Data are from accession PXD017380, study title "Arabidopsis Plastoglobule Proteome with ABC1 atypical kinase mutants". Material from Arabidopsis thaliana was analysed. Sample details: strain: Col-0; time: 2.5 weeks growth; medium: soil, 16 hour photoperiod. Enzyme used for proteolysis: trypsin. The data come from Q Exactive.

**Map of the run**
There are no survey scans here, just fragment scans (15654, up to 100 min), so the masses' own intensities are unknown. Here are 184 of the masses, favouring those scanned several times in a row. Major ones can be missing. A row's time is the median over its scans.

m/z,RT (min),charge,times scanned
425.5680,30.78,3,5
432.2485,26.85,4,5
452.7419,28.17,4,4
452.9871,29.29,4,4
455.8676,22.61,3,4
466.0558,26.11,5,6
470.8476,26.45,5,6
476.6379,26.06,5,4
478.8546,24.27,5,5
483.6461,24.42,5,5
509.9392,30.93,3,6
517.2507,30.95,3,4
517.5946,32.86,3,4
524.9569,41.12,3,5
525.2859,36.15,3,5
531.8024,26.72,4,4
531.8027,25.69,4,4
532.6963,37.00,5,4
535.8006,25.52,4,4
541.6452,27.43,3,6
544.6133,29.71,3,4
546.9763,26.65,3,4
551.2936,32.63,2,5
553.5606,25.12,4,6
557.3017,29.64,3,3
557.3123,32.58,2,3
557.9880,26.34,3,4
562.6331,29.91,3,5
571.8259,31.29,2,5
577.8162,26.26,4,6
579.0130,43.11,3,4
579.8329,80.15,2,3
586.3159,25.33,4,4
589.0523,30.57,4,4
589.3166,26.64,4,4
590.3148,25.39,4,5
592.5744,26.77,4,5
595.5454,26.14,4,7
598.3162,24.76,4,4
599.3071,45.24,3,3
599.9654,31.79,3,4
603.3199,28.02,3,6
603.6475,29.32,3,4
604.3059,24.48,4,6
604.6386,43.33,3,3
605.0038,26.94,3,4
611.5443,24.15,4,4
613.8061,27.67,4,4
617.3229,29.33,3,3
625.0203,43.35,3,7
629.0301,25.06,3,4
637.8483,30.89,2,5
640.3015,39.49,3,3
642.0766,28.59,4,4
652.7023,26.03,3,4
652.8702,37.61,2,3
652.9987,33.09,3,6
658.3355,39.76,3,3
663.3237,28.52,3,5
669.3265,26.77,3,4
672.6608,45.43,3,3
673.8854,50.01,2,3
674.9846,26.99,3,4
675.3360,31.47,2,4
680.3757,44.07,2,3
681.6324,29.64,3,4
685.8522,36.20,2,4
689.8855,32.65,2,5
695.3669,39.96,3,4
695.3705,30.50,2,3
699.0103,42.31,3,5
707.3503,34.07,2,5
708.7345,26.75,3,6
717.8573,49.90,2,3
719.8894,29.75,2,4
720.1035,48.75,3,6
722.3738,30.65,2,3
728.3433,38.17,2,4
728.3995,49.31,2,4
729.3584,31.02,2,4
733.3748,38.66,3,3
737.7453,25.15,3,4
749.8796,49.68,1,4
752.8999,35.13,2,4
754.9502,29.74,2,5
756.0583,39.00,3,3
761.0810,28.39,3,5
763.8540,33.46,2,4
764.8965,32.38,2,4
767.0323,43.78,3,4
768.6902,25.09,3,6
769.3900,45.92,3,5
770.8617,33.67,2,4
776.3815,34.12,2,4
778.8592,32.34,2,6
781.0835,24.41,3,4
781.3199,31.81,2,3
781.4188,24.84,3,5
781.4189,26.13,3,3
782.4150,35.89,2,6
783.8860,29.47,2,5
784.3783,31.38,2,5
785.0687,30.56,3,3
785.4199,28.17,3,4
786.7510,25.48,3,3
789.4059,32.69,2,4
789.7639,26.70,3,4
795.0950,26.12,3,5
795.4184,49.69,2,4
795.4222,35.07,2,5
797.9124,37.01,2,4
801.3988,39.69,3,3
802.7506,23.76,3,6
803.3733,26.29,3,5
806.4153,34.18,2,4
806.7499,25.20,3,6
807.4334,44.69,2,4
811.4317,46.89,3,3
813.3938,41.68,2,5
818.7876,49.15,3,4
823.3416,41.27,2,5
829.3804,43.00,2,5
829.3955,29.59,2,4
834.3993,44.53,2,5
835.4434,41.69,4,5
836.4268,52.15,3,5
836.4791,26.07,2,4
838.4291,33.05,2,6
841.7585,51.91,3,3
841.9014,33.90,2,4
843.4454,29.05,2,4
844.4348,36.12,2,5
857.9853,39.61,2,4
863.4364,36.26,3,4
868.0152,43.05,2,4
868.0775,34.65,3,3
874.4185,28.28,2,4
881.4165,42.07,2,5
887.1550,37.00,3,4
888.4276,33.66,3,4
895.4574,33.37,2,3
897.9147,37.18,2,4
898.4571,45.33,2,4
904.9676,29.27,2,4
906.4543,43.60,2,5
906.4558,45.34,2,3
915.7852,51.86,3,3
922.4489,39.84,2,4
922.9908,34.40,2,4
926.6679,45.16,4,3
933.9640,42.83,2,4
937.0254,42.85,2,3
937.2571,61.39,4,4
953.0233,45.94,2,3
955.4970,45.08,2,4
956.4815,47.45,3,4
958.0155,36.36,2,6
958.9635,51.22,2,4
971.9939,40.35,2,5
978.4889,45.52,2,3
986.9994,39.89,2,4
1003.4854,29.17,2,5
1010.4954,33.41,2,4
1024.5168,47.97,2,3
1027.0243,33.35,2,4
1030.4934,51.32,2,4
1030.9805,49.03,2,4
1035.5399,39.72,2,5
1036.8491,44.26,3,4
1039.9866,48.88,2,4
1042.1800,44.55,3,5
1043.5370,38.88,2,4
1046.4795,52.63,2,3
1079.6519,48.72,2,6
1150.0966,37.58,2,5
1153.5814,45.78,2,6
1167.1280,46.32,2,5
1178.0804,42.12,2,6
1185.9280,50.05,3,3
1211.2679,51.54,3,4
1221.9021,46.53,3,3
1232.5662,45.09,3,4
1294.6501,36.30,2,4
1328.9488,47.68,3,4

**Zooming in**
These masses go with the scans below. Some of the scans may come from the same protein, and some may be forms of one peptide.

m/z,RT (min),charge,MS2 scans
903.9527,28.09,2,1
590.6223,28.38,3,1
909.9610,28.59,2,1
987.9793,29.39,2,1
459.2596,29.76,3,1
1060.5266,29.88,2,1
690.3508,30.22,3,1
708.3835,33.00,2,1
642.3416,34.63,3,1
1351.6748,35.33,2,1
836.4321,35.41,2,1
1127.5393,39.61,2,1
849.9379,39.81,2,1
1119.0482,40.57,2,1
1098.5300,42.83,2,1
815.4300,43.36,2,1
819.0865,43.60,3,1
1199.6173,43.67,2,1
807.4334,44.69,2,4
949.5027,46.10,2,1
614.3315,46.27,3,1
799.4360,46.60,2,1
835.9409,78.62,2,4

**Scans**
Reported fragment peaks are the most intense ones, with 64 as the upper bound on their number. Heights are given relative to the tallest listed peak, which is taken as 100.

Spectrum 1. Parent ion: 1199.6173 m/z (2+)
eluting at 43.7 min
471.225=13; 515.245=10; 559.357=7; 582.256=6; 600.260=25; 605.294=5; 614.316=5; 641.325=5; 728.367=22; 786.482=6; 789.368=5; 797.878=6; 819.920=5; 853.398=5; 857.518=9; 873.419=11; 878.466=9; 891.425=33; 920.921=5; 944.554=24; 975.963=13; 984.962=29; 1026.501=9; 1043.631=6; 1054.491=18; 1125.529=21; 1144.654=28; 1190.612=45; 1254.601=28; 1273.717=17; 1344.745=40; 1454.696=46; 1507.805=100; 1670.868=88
Best candidate: SPSQAEKYYAETVSALNEVLAK (99%)
Fragment assignments:
- 471.225: b5
- 559.357: y5
- 582.256: b6-H2O
- 600.260: b6
- 641.325: PSQAEK internal
- 728.367: b7
- 786.482: y7
- 797.878: b15-H2O 2+
- 857.518: y8
- 873.419: b8-H2O
- 891.425: b8
- 944.554: y9
- 975.963: b18-H2O 2+
- 984.962: b18 2+
- 1026.501: a9
- 1043.631: y10
- 1054.491: b9
- 1125.529: b10
- 1144.654: y11
- 1190.612: prec-H2O 2+
- 1273.717: y12
- 1344.745: y13
- 1454.696: b13
- 1507.805: y14
- 1670.868: y15

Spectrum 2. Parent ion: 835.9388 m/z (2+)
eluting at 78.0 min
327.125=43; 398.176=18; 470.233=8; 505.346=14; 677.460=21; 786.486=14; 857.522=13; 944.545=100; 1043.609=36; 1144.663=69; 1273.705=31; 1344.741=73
Against scan 1, this peptide measures about 727.36 Da lighter. The peaks in common include that scan's y7, y8, y9, y10, y11, y12 and y13. Shifted by that mass: scan 1's b10 to 398.176 (b3 here).
Best candidate: YYAETVSALNEVLAK (99%)
Fragment assignments:
- 398.176: b3
- 786.486: y7
- 857.522: y8
- 944.545: y9
- 1043.609: y10
- 1144.663: y11
- 1273.705: y12
- 1344.741: y13

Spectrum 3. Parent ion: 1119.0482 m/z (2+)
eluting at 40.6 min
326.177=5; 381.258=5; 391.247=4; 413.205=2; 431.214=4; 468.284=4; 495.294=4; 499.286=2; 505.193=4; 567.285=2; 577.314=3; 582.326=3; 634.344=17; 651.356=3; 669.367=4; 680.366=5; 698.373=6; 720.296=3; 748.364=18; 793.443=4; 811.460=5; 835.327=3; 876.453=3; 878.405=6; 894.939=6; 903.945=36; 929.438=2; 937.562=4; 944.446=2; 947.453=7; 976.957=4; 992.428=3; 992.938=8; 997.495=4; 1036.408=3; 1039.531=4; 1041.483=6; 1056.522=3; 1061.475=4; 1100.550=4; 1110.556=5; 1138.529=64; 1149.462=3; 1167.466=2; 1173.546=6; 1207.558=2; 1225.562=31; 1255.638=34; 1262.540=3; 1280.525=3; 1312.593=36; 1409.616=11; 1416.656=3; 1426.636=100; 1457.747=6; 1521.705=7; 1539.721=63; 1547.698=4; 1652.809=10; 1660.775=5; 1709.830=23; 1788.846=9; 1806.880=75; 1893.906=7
Best candidate: LTESPGLINSSPYEDGWMIK (99%)
Fragment assignments:
- 326.177: b3-H2O
- 413.205: b4-H2O
- 431.214: b4
- 495.294: PGLIN internal
- 505.193: PYED internal
- 567.285: b6-H2O
- 577.314: y4
- 582.326: PGLINS internal
- 634.344: y5
- 680.366: b7-H2O
- 698.373: b7
- 793.443: b8-H2O
- 811.460: b8
- 878.405: y7
- 894.939: y16-H2O 2+
- 903.945: y16 2+
- 947.453: y17 2+
- 1041.483: y8
- 1138.529: y9
- 1207.558: y10-H2O
- 1225.562: y10
- 1312.593: y11
- 1409.616: y12-NH3
- 1426.636: y12
- 1521.705: y13-H2O
- 1539.721: y13
- 1652.809: y14
- 1660.775: b16
- 1709.830: y15
- 1806.880: y16
- 1893.906: y17

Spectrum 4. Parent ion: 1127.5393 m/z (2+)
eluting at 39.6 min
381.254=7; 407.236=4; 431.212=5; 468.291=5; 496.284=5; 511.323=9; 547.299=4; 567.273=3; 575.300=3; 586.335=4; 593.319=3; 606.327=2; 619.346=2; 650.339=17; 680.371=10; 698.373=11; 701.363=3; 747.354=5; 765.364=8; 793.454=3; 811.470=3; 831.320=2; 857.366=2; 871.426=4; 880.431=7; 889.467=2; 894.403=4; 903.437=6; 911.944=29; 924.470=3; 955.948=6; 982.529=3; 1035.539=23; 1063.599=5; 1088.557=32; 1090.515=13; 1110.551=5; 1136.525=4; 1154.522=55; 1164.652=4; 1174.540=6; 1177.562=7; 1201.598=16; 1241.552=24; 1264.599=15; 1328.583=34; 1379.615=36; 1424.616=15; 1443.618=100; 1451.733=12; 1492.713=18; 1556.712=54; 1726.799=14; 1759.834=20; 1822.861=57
Relative to scan 3, the neutral mass is about 16.98 Da heavier. Shared peaks include scan 3's b4, b7 and b8. Shifted by that mass, divided by the ion's charge: that scan's y12 to 1443.618, y13 to 1556.712, y15 to 1726.799, y17 2+ to 955.948.
Best candidate: LTESPGLIN[Deamidated]SSPYEDGWM[Oxidation]IK (95%)
Fragment assignments:
- 381.254: PGLI internal
- 407.236: y3
- 431.212: b4
- 567.273: b6-H2O
- 575.300: y4-H2O
- 586.335: y5-CH4SO
- 593.319: y4
- 650.339: y5
- 680.371: b7-H2O
- 698.373: b7
- 701.363: y6-CH4SO
- 747.354: y6-H2O
- 765.364: y6
- 793.454: b8-H2O
- 811.470: b8
- 894.403: y7
- 903.437: y16-H2O 2+
- 955.948: y17 2+
- 1136.525: y9-H2O
- 1154.522: y9
- 1177.562: y10-CH4SO
- 1241.552: y10
- 1328.583: y11
- 1379.615: y12-CH4SO
- 1443.618: y12
- 1556.712: y13
- 1726.799: y15

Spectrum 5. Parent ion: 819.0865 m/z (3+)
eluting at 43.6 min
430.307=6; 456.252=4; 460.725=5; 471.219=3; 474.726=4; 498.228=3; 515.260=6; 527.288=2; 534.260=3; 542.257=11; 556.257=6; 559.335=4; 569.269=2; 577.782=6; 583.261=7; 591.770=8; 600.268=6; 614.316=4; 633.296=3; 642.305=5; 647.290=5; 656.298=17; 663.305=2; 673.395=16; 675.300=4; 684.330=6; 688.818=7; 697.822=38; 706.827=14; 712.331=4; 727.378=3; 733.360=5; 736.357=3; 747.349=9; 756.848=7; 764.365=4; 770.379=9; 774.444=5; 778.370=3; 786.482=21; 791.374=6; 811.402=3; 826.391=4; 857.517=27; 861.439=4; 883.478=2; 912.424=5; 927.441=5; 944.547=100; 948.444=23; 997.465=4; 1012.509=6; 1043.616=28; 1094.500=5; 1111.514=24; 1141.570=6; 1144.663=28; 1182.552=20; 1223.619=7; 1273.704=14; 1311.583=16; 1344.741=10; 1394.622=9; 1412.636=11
Compared with scan 1, the neutral mass is about 57.02 Da heavier. Recurring here: that scan's b6, y7, y8, y9, y10, y11, y12 and y13. Shifted by that mass: that scan's b8 to 948.444, b9 to 1111.514, b10 to 1182.552.
Best candidate: SPSQAEK[Carbamidomethyl]YYAETVSALNEVLAK (70%)
Fragment assignments:
- 430.307: y4
- 471.219: b5
- 474.726: b8 2+
- 556.257: b9 2+
- 559.335: y5
- 583.261: b10-NH3 2+
- 591.770: b10 2+
- 600.268: b6
- 647.290: b11-H2O 2+
- 656.298: b11 2+
- 673.395: y6
- 697.822: b12-H2O 2+
- 706.827: b12 2+
- 747.349: b13-H2O 2+
- 786.482: y7
- 826.391: b15-H2O 2+
- 857.517: y8
- 944.547: y9
- 948.444: b8
- 1043.616: y10
- 1094.500: b9-NH3
- 1111.514: b9
- 1144.663: y11
- 1182.552: b10
- 1273.704: y12
- 1311.583: b11
- 1344.741: y13
- 1394.622: b12-H2O
- 1412.636: b12

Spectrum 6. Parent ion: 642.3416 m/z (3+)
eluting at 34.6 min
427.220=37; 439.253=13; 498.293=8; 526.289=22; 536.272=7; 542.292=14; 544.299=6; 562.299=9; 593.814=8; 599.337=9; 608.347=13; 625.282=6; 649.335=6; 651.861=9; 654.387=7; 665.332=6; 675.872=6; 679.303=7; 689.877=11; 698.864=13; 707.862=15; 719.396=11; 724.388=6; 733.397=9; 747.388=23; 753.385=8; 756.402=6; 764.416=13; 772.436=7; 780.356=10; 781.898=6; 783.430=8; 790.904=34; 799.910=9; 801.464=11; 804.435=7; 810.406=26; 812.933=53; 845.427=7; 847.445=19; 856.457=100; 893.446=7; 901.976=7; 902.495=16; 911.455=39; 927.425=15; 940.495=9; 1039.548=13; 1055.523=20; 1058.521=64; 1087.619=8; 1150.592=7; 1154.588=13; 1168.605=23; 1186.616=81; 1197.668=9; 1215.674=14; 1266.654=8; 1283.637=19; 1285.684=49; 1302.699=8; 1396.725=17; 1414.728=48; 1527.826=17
Best candidate: NVSPIEVKFTGKQSYDL (99%)
Fragment assignments:
- 427.220: SPIE internal
- 542.292: y14 3+
- 593.814: y10 2+
- 625.282: y5
- 698.864: y12-H2O 2+
- 707.862: y12 2+
- 753.385: y6
- 764.416: y13 2+
- 804.435: y14-NH3 2+
- 810.406: y7
- 812.933: y14 2+
- 847.445: y15-H2O 2+
- 856.457: y15 2+
- 893.446: y8-H2O
- 911.455: y8
- 1058.521: y9
- 1168.605: y10-H2O
- 1186.616: y10
- 1285.684: y11
- 1396.725: y12-H2O
- 1414.728: y12
- 1527.826: y13

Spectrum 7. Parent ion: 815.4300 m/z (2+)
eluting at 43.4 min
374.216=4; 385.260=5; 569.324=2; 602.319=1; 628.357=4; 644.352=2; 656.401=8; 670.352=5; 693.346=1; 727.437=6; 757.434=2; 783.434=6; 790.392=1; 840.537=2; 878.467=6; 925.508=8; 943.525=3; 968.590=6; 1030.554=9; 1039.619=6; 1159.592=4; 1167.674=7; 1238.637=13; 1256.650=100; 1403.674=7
Best candidate: ILM[Oxidation]PESWIGW[Oxidation]PLR (65%); ILM[Oxidation]PESW[Oxidation]IGWPLR (5%)
Fragment assignments (first sequence):
- 374.216: b3
- 385.260: y3
- 569.324: y4-H2O
- 644.352: y5
- 693.346: y11-H2O 2+
- 757.434: y6
- 783.434: prec-CH4SO 2+
- 943.525: y7
- 1030.554: y8
- 1159.592: y9
- 1238.637: y10-H2O
- 1256.650: y10
- 1403.674: y11

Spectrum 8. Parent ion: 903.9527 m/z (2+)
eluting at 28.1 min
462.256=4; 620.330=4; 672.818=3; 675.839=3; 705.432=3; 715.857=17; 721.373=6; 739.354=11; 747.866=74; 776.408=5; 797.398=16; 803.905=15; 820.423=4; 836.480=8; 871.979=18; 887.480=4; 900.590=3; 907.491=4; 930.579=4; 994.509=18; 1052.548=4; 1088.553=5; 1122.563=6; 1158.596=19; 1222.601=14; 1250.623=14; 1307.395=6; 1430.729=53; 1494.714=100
Best candidate: NVVPM[Oxidation]QQSSVTSASLDK (99%)
Fragment assignments:
- 462.256: y4
- 620.330: y6
- 715.857: y14-CH4SO 2+
- 721.373: y7
- 739.354: y14-NH3 2+
- 747.866: y14 2+
- 797.398: y15 2+
- 994.509: y10
- 1122.563: y11
- 1250.623: y12
- 1494.714: y14

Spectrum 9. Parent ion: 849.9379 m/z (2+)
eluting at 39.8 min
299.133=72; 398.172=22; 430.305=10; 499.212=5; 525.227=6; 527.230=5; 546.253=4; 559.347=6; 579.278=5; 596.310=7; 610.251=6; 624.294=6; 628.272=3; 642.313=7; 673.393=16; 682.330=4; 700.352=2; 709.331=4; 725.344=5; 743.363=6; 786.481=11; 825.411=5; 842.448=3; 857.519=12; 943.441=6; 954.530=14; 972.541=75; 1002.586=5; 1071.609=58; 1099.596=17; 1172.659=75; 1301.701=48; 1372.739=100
Relative to scan 2, the neutral mass is about 28.00 Da heavier. The peaks in common include that scan's b3, y7 and y8. Shifted by that mass: scan 2's y9 to 972.541, y10 to 1071.609, y11 to 1172.659, y12 to 1301.701, y13 to 1372.739.
Best candidate: YYAETVS[Formyl]ALNEVLAK (90%)
Fragment assignments:
- 398.172: b3
- 430.305: y4
- 559.347: y5
- 610.251: b5-H2O
- 673.393: y6
- 709.331: b6-H2O
- 786.481: y7
- 857.519: y8
- 954.530: y9-H2O
- 972.541: y9
- 1071.609: y10
- 1172.659: y11
- 1301.701: y12
- 1372.739: y13

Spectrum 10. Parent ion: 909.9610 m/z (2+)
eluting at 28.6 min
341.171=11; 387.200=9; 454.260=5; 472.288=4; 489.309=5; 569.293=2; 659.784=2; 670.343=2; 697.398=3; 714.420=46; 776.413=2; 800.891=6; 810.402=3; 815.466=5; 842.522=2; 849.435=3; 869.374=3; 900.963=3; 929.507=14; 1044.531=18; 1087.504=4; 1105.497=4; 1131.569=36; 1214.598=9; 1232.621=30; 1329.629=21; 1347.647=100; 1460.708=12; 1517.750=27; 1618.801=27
Best candidate: TVTGIDTSDNTPQQTIK (99%)
Fragment assignments:
- 454.260: b5-H2O
- 489.309: y4
- 569.293: b6-H2O
- 670.343: b7-H2O
- 697.398: y6-NH3
- 714.420: y6
- 800.891: y15-H2O 2+
- 815.466: y7
- 900.963: prec-H2O 2+
- 929.507: y8
- 1044.531: y9
- 1087.504: b11-H2O
- 1105.497: b11
- 1131.569: y10
- 1214.598: y11-H2O
- 1232.621: y11
- 1329.629: y12-H2O
- 1347.647: y12
- 1460.708: y13
- 1517.750: y14
- 1618.801: y15

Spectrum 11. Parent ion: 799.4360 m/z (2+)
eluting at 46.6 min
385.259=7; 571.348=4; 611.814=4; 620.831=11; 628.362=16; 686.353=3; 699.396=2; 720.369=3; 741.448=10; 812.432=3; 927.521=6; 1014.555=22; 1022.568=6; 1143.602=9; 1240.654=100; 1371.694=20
Best candidate: ILMPESWIGWPLR (99%)
Fragment assignments:
- 385.259: y3
- 620.831: y10 2+
- 628.362: y5
- 686.353: y11 2+
- 741.448: y6
- 927.521: y7
- 1014.555: y8
- 1143.602: y9
- 1240.654: y10
- 1371.694: y11

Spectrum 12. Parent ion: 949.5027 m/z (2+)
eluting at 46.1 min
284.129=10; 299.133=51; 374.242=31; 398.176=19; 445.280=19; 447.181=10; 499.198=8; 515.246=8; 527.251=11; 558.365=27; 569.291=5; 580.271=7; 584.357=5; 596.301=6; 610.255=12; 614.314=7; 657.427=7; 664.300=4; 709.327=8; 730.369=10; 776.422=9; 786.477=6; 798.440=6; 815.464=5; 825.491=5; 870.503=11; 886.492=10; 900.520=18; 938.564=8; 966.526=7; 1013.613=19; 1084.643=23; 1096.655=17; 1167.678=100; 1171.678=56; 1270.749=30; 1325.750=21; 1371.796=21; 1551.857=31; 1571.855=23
Against scan 2, this peptide measures about 227.13 Da heavier. Shared peaks include that scan's b3. Moved by the same mass: that scan's y7 to 1013.613 (y9 here), y8 to 1084.643 (y10 here), y9 to 1171.678 (y11 here), y10 to 1270.749 (y12 here), y11 to 1371.796 (y13 here).
Best candidate: YYAETVSALNEVLAK[Carbamidomethyl]LG (70%)
Fragment assignments:
- 374.242: y3
- 398.176: b3
- 445.280: y4
- 558.365: y5
- 610.255: b5-H2O
- 657.427: y6
- 709.327: b6-H2O
- 786.477: y7
- 900.520: y8
- 1013.613: y9
- 1084.643: y10
- 1171.678: y11
- 1270.749: y12
- 1371.796: y13

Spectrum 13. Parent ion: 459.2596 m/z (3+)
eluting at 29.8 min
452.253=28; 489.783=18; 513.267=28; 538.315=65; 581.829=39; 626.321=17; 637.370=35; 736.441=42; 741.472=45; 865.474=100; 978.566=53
Against scan 6, this peptide measures about 549.25 Da lighter. Shifted by that mass, divided by the ion's charge: scan 6's y10 to 637.370 (y5 here), y11 to 736.441 (y6 here), y12 to 865.474 (y7 here), y13 to 978.566 (y8 here), y13 2+ to 489.783 (y8 2+ here).
Best candidate: NVSPIEVK[Carbamidomethyl]FTGK (90%)
Fragment assignments:
- 452.253: y4
- 489.783: y8 2+
- 538.315: y9 2+
- 581.829: y10 2+
- 637.370: y5
- 736.441: y6
- 865.474: y7
- 978.566: y8

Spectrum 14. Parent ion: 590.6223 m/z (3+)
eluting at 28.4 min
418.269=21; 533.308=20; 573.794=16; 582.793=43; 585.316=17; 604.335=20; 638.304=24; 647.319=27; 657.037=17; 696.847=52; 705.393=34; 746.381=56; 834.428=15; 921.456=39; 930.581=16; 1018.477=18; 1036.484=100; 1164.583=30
Best candidate: DYVVEKN[Deamidated]SETADTLGK (99%)
Fragment assignments:
- 418.269: y4
- 573.794: y11-H2O 2+
- 582.793: y11 2+
- 604.335: y6
- 638.304: y12-H2O 2+
- 647.319: y12 2+
- 696.847: y13 2+
- 746.381: y14 2+
- 834.428: y8
- 921.456: y9
- 1018.477: y10-H2O
- 1036.484: y10
- 1164.583: y11

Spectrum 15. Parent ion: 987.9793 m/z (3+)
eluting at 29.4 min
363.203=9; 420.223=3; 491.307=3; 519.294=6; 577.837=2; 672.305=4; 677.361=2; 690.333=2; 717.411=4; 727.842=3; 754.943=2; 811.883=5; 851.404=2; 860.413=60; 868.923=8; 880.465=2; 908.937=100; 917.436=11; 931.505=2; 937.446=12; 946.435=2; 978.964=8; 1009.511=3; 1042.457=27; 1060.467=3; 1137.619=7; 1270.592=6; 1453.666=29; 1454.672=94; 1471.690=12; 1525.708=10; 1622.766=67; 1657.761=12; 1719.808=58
Best candidate: no confident match

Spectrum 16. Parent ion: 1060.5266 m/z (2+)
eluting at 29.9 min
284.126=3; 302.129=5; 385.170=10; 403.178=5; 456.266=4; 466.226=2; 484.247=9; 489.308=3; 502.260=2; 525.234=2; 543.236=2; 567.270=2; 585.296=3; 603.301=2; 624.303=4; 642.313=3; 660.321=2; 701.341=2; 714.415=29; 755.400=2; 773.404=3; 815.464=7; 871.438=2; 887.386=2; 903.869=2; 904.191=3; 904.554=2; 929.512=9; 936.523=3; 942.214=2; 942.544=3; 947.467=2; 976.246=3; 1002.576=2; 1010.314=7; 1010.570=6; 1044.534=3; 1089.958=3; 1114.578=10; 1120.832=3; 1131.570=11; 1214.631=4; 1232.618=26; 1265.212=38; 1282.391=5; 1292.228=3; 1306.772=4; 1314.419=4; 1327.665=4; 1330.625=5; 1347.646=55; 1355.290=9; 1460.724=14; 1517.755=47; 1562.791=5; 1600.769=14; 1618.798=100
Relative to scan 10, this peptide measures about 301.13 Da heavier. The peaks in common include that scan's y8, y9, y10, y11, y12, y13, y14 and y15.
Best candidate: TAETVTGIDTSDNTPQQTIK (99%)
Fragment assignments:
- 284.126: b3-H2O
- 302.129: b3
- 385.170: b4-H2O
- 403.178: b4
- 484.247: b5-H2O
- 489.308: y4
- 502.260: b5
- 585.296: b6-H2O
- 603.301: b6
- 642.313: b7-H2O
- 660.321: b7
- 714.415: y6
- 755.400: b8-H2O
- 773.404: b8
- 815.464: y7
- 929.512: y8
- 1044.534: y9
- 1131.570: y10
- 1232.618: y11
- 1330.625: y12-NH3
- 1347.646: y12
- 1460.724: y13
- 1517.755: y14
- 1600.769: y15-H2O
- 1618.798: y15

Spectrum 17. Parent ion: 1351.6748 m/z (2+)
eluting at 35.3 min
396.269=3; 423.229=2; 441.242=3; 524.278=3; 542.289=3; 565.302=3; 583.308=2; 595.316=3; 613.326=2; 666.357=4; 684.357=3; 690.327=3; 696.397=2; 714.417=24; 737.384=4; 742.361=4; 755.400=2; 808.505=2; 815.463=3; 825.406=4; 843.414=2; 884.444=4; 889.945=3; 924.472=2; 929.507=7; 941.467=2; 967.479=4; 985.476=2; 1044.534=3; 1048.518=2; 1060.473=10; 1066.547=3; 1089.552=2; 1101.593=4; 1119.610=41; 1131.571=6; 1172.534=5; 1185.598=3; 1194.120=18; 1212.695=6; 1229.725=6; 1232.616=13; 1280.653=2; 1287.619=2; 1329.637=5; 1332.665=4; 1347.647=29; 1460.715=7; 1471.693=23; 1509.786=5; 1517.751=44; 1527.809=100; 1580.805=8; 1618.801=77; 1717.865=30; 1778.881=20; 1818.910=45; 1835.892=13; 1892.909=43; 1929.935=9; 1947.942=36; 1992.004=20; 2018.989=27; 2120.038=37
Relative to scan 16, this peptide measures about 582.30 Da heavier. Shared peaks include scan 16's y8, y9, y10, y11, y12, y13, y14 and y15. Shifted by that mass: that scan's b3 to 884.444 (b9 here), b4 to 985.476 (b10 here), b6 to 1185.598 (b12 here).
Best candidate: AAPETLTAETVTGIDTSDNTPQQTIK (99%)
Fragment assignments:
- 565.302: b6-H2O
- 583.308: b6
- 666.357: b7-H2O
- 684.357: b7
- 696.397: y6-H2O
- 714.417: y6
- 737.384: b8-H2O
- 755.400: b8
- 815.463: y7
- 884.444: b9
- 929.507: y8
- 967.479: b10-H2O
- 985.476: b10
- 1044.534: y9
- 1066.547: b11-H2O
- 1131.571: y10
- 1185.598: b12
- 1232.616: y11
- 1280.653: y24 2+
- 1329.637: y12-H2O
- 1347.647: y12
- 1460.715: y13
- 1517.751: y14
- 1618.801: y15
- 1717.865: y16
- 1818.910: y17
- 1929.935: y18-H2O
- 1947.942: y18
- 2018.989: y19
- 2120.038: y20

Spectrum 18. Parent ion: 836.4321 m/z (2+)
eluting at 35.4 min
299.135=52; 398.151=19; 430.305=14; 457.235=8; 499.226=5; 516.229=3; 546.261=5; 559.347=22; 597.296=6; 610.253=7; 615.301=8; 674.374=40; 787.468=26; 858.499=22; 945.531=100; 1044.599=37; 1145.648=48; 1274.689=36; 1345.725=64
Against scan 2, this peptide measures about 0.99 Da heavier. Shifted by that mass: scan 2's y7 to 787.468, y8 to 858.499, y9 to 945.531, y10 to 1044.599, y11 to 1145.648.
Best candidate: YYAETVSALN[Deamidated]EVLAK (99%)
Fragment assignments:
- 430.305: y4
- 457.235: LN[Deamidated]EV internal
- 559.347: y5
- 610.253: b5-H2O
- 674.374: y6
- 787.468: y7
- 858.499: y8
- 945.531: y9
- 1044.599: y10
- 1145.648: y11
- 1274.689: y12
- 1345.725: y13

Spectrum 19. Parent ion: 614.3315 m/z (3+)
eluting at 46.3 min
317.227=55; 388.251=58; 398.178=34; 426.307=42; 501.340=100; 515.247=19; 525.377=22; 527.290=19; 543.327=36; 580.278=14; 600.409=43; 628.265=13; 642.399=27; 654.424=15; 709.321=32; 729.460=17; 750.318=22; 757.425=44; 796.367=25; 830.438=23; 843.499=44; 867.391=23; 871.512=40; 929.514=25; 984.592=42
Best candidate: YYAETVSALNEVLAKLG (90%)
Fragment assignments:
- 388.251: y4
- 398.178: b3
- 426.307: LAKL internal
- 501.340: y5
- 600.409: y6
- 628.265: b5
- 709.321: b6-H2O
- 729.460: y7
- 796.367: b7-H2O
- 830.438: y16-H2O 2+
- 843.499: y8
- 867.391: b8-H2O

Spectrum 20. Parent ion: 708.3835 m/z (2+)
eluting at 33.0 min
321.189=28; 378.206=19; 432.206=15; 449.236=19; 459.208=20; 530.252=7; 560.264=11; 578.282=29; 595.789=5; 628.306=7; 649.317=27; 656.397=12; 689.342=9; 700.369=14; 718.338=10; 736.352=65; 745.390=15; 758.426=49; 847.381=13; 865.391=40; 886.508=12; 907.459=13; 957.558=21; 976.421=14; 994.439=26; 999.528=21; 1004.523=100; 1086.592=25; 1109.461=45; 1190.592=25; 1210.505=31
Best candidate: S[Formyl]TLEAKPWISQK (20%); [Formyl]-STLEAKPWISQK (10%); ST[Formyl]LEAKPWISQK (10%)
Fragment assignments (first sequence):
- 378.206: b7 2+
- 459.208: b4
- 530.252: b5
- 758.426: y6
- 886.508: y7
- 957.558: y8
- 1086.592: y9

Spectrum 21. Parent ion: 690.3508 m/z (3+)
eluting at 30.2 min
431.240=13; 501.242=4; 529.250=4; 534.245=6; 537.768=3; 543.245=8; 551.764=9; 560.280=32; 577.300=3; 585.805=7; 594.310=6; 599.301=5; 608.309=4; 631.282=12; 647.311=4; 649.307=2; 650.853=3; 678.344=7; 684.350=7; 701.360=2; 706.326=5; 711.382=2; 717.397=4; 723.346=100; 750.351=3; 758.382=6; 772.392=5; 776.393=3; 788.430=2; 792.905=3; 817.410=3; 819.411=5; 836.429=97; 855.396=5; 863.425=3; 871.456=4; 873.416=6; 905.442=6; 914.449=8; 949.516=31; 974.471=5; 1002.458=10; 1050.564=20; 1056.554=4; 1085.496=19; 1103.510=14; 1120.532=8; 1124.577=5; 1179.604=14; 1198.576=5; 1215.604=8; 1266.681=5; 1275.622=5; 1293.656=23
Best candidate: not identified

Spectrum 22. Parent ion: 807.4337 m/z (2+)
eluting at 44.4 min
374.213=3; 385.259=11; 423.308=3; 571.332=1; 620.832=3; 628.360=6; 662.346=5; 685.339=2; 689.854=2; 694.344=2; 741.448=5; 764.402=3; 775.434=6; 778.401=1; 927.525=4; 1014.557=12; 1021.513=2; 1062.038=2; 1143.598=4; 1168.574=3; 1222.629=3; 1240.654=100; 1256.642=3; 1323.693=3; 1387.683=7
Compared with scan 11, the neutral mass is about 16.00 Da heavier. The peaks in common include that scan's y3, y5, y6, y7, y8, y9, y10 and y10 2+. Moved by the same mass, divided by the ion's charge: scan 11's y11 to 1387.683, y11 2+ to 694.344.
Best candidate: ILM[Oxidation]PESWIGWPLR (99%)
Fragment assignments:
- 374.213: b3
- 385.259: y3
- 571.332: y4
- 620.832: y10 2+
- 628.360: y5
- 662.346: y11-CH4SO 2+
- 685.339: y11-H2O 2+
- 694.344: y11 2+
- 741.448: y6
- 775.434: prec-CH4SO 2+
- 927.525: y7
- 1014.557: y8
- 1143.598: y9
- 1222.629: y10-H2O
- 1240.654: y10
- 1323.693: y11-CH4SO
- 1387.683: y11

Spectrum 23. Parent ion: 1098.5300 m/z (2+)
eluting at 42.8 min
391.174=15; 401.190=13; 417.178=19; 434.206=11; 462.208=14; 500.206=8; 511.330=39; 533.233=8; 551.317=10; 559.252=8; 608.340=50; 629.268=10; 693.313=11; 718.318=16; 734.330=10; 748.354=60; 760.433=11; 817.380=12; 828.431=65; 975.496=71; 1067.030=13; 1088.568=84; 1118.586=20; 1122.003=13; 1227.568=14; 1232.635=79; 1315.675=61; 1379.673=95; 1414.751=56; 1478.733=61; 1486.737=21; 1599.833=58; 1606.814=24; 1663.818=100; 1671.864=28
Best candidate: FAGDAAGGAVM[Oxidation]GSIFGYGSGLFK (90%)
Fragment assignments:
- 533.233: b6
- 551.317: y5
- 608.340: y6
- 629.268: b8-H2O
- 718.318: b9
- 817.380: b10
- 828.431: y8
- 975.496: y9
- 1088.568: y10
- 1232.635: y12
- 1315.675: y13-CH4SO
- 1379.673: y13
- 1478.733: y14
- 1606.814: y16
- 1663.818: y17

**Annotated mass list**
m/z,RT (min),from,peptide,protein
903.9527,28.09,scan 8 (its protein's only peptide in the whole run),NVVPM[Oxidation]QQSSVTSASLDK,Uncharacterized protein AT4g11790 (Q9T0E6) (rests on one peptide)
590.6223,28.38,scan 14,DYVVEKN[Deamidated]SETADTLGK,COR15A
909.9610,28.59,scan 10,TVTGIDTSDNTPQQTIK,At1g68590
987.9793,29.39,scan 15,unlabelled,-
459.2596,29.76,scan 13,NVSPIEVK[Carbamidomethyl]FTGK,psaD1 (or a close relative)
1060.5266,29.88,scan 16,TAETVTGIDTSDNTPQQTIK,At1g68590
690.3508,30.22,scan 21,unlabelled,-
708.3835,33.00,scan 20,S[Formyl]TLEAKPWISQK (only a guess),"At1g68590, if the peptide is right"
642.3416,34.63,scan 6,NVSPIEVKFTGKQSYDL,psaD1 (or a close relative)
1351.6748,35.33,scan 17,AAPETLTAETVTGIDTSDNTPQQTIK,At1g68590
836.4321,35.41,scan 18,YYAETVSALN[Deamidated]EVLAK,PSBQ1
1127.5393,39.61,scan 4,LTESPGLIN[Deamidated]SSPYEDGWM[Oxidation]IK,GDH3 (or a close relative)
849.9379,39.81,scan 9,YYAETVS[Formyl]ALNEVLAK,PSBQ1
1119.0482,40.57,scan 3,LTESPGLINSSPYEDGWMIK,GDH3 (or a close relative)
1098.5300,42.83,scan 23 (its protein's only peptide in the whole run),FAGDAAGGAVM[Oxidation]GSIFGYGSGLFK,TIM22-2 (rests on one peptide)
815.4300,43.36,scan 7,ILM[Oxidation]PESWIGW[Oxidation]PLR (uncertain),"ndhJ, if the peptide is right"
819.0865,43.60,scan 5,SPSQAEK[Carbamidomethyl]YYAETVSALNEVLAK (uncertain),"PSBQ1, if the peptide is right"
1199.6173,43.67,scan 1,SPSQAEKYYAETVSALNEVLAK,PSBQ1
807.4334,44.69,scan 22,ILM[Oxidation]PESWIGWPLR,ndhJ
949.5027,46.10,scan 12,YYAETVSALNEVLAK[Carbamidomethyl]LG (uncertain),"PSBQ1, if the peptide is right"
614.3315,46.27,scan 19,YYAETVSALNEVLAKLG,PSBQ1
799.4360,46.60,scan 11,ILMPESWIGWPLR,ndhJ
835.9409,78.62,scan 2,YYAETVSALNEVLAK,PSBQ1

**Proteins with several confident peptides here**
- Scans 1, 2, 9, 18 and 19: 3 peptides of Oxygen-evolving enhancer protein 3-1, chloroplastic (PSBQ1, Q9XFT3). These scans cover residues 201-224 of its 224 residues. Scans 5 and 12 may belong here too.
- Scans 6 and 13: 2 peptides of Photosystem I reaction center subunit II-1, chloroplastic (psaD1, Q9S7H1). These scans cover residues 192-208 of its 208 residues. Each could also come from a close relative.
- Scans 10, 16 and 17: 3 peptides of Small ribosomal subunit protein cS23z (At1g68590, Q9SX22). These scans cover residues 50-75 of its 166 residues. Scan 20 may belong here too.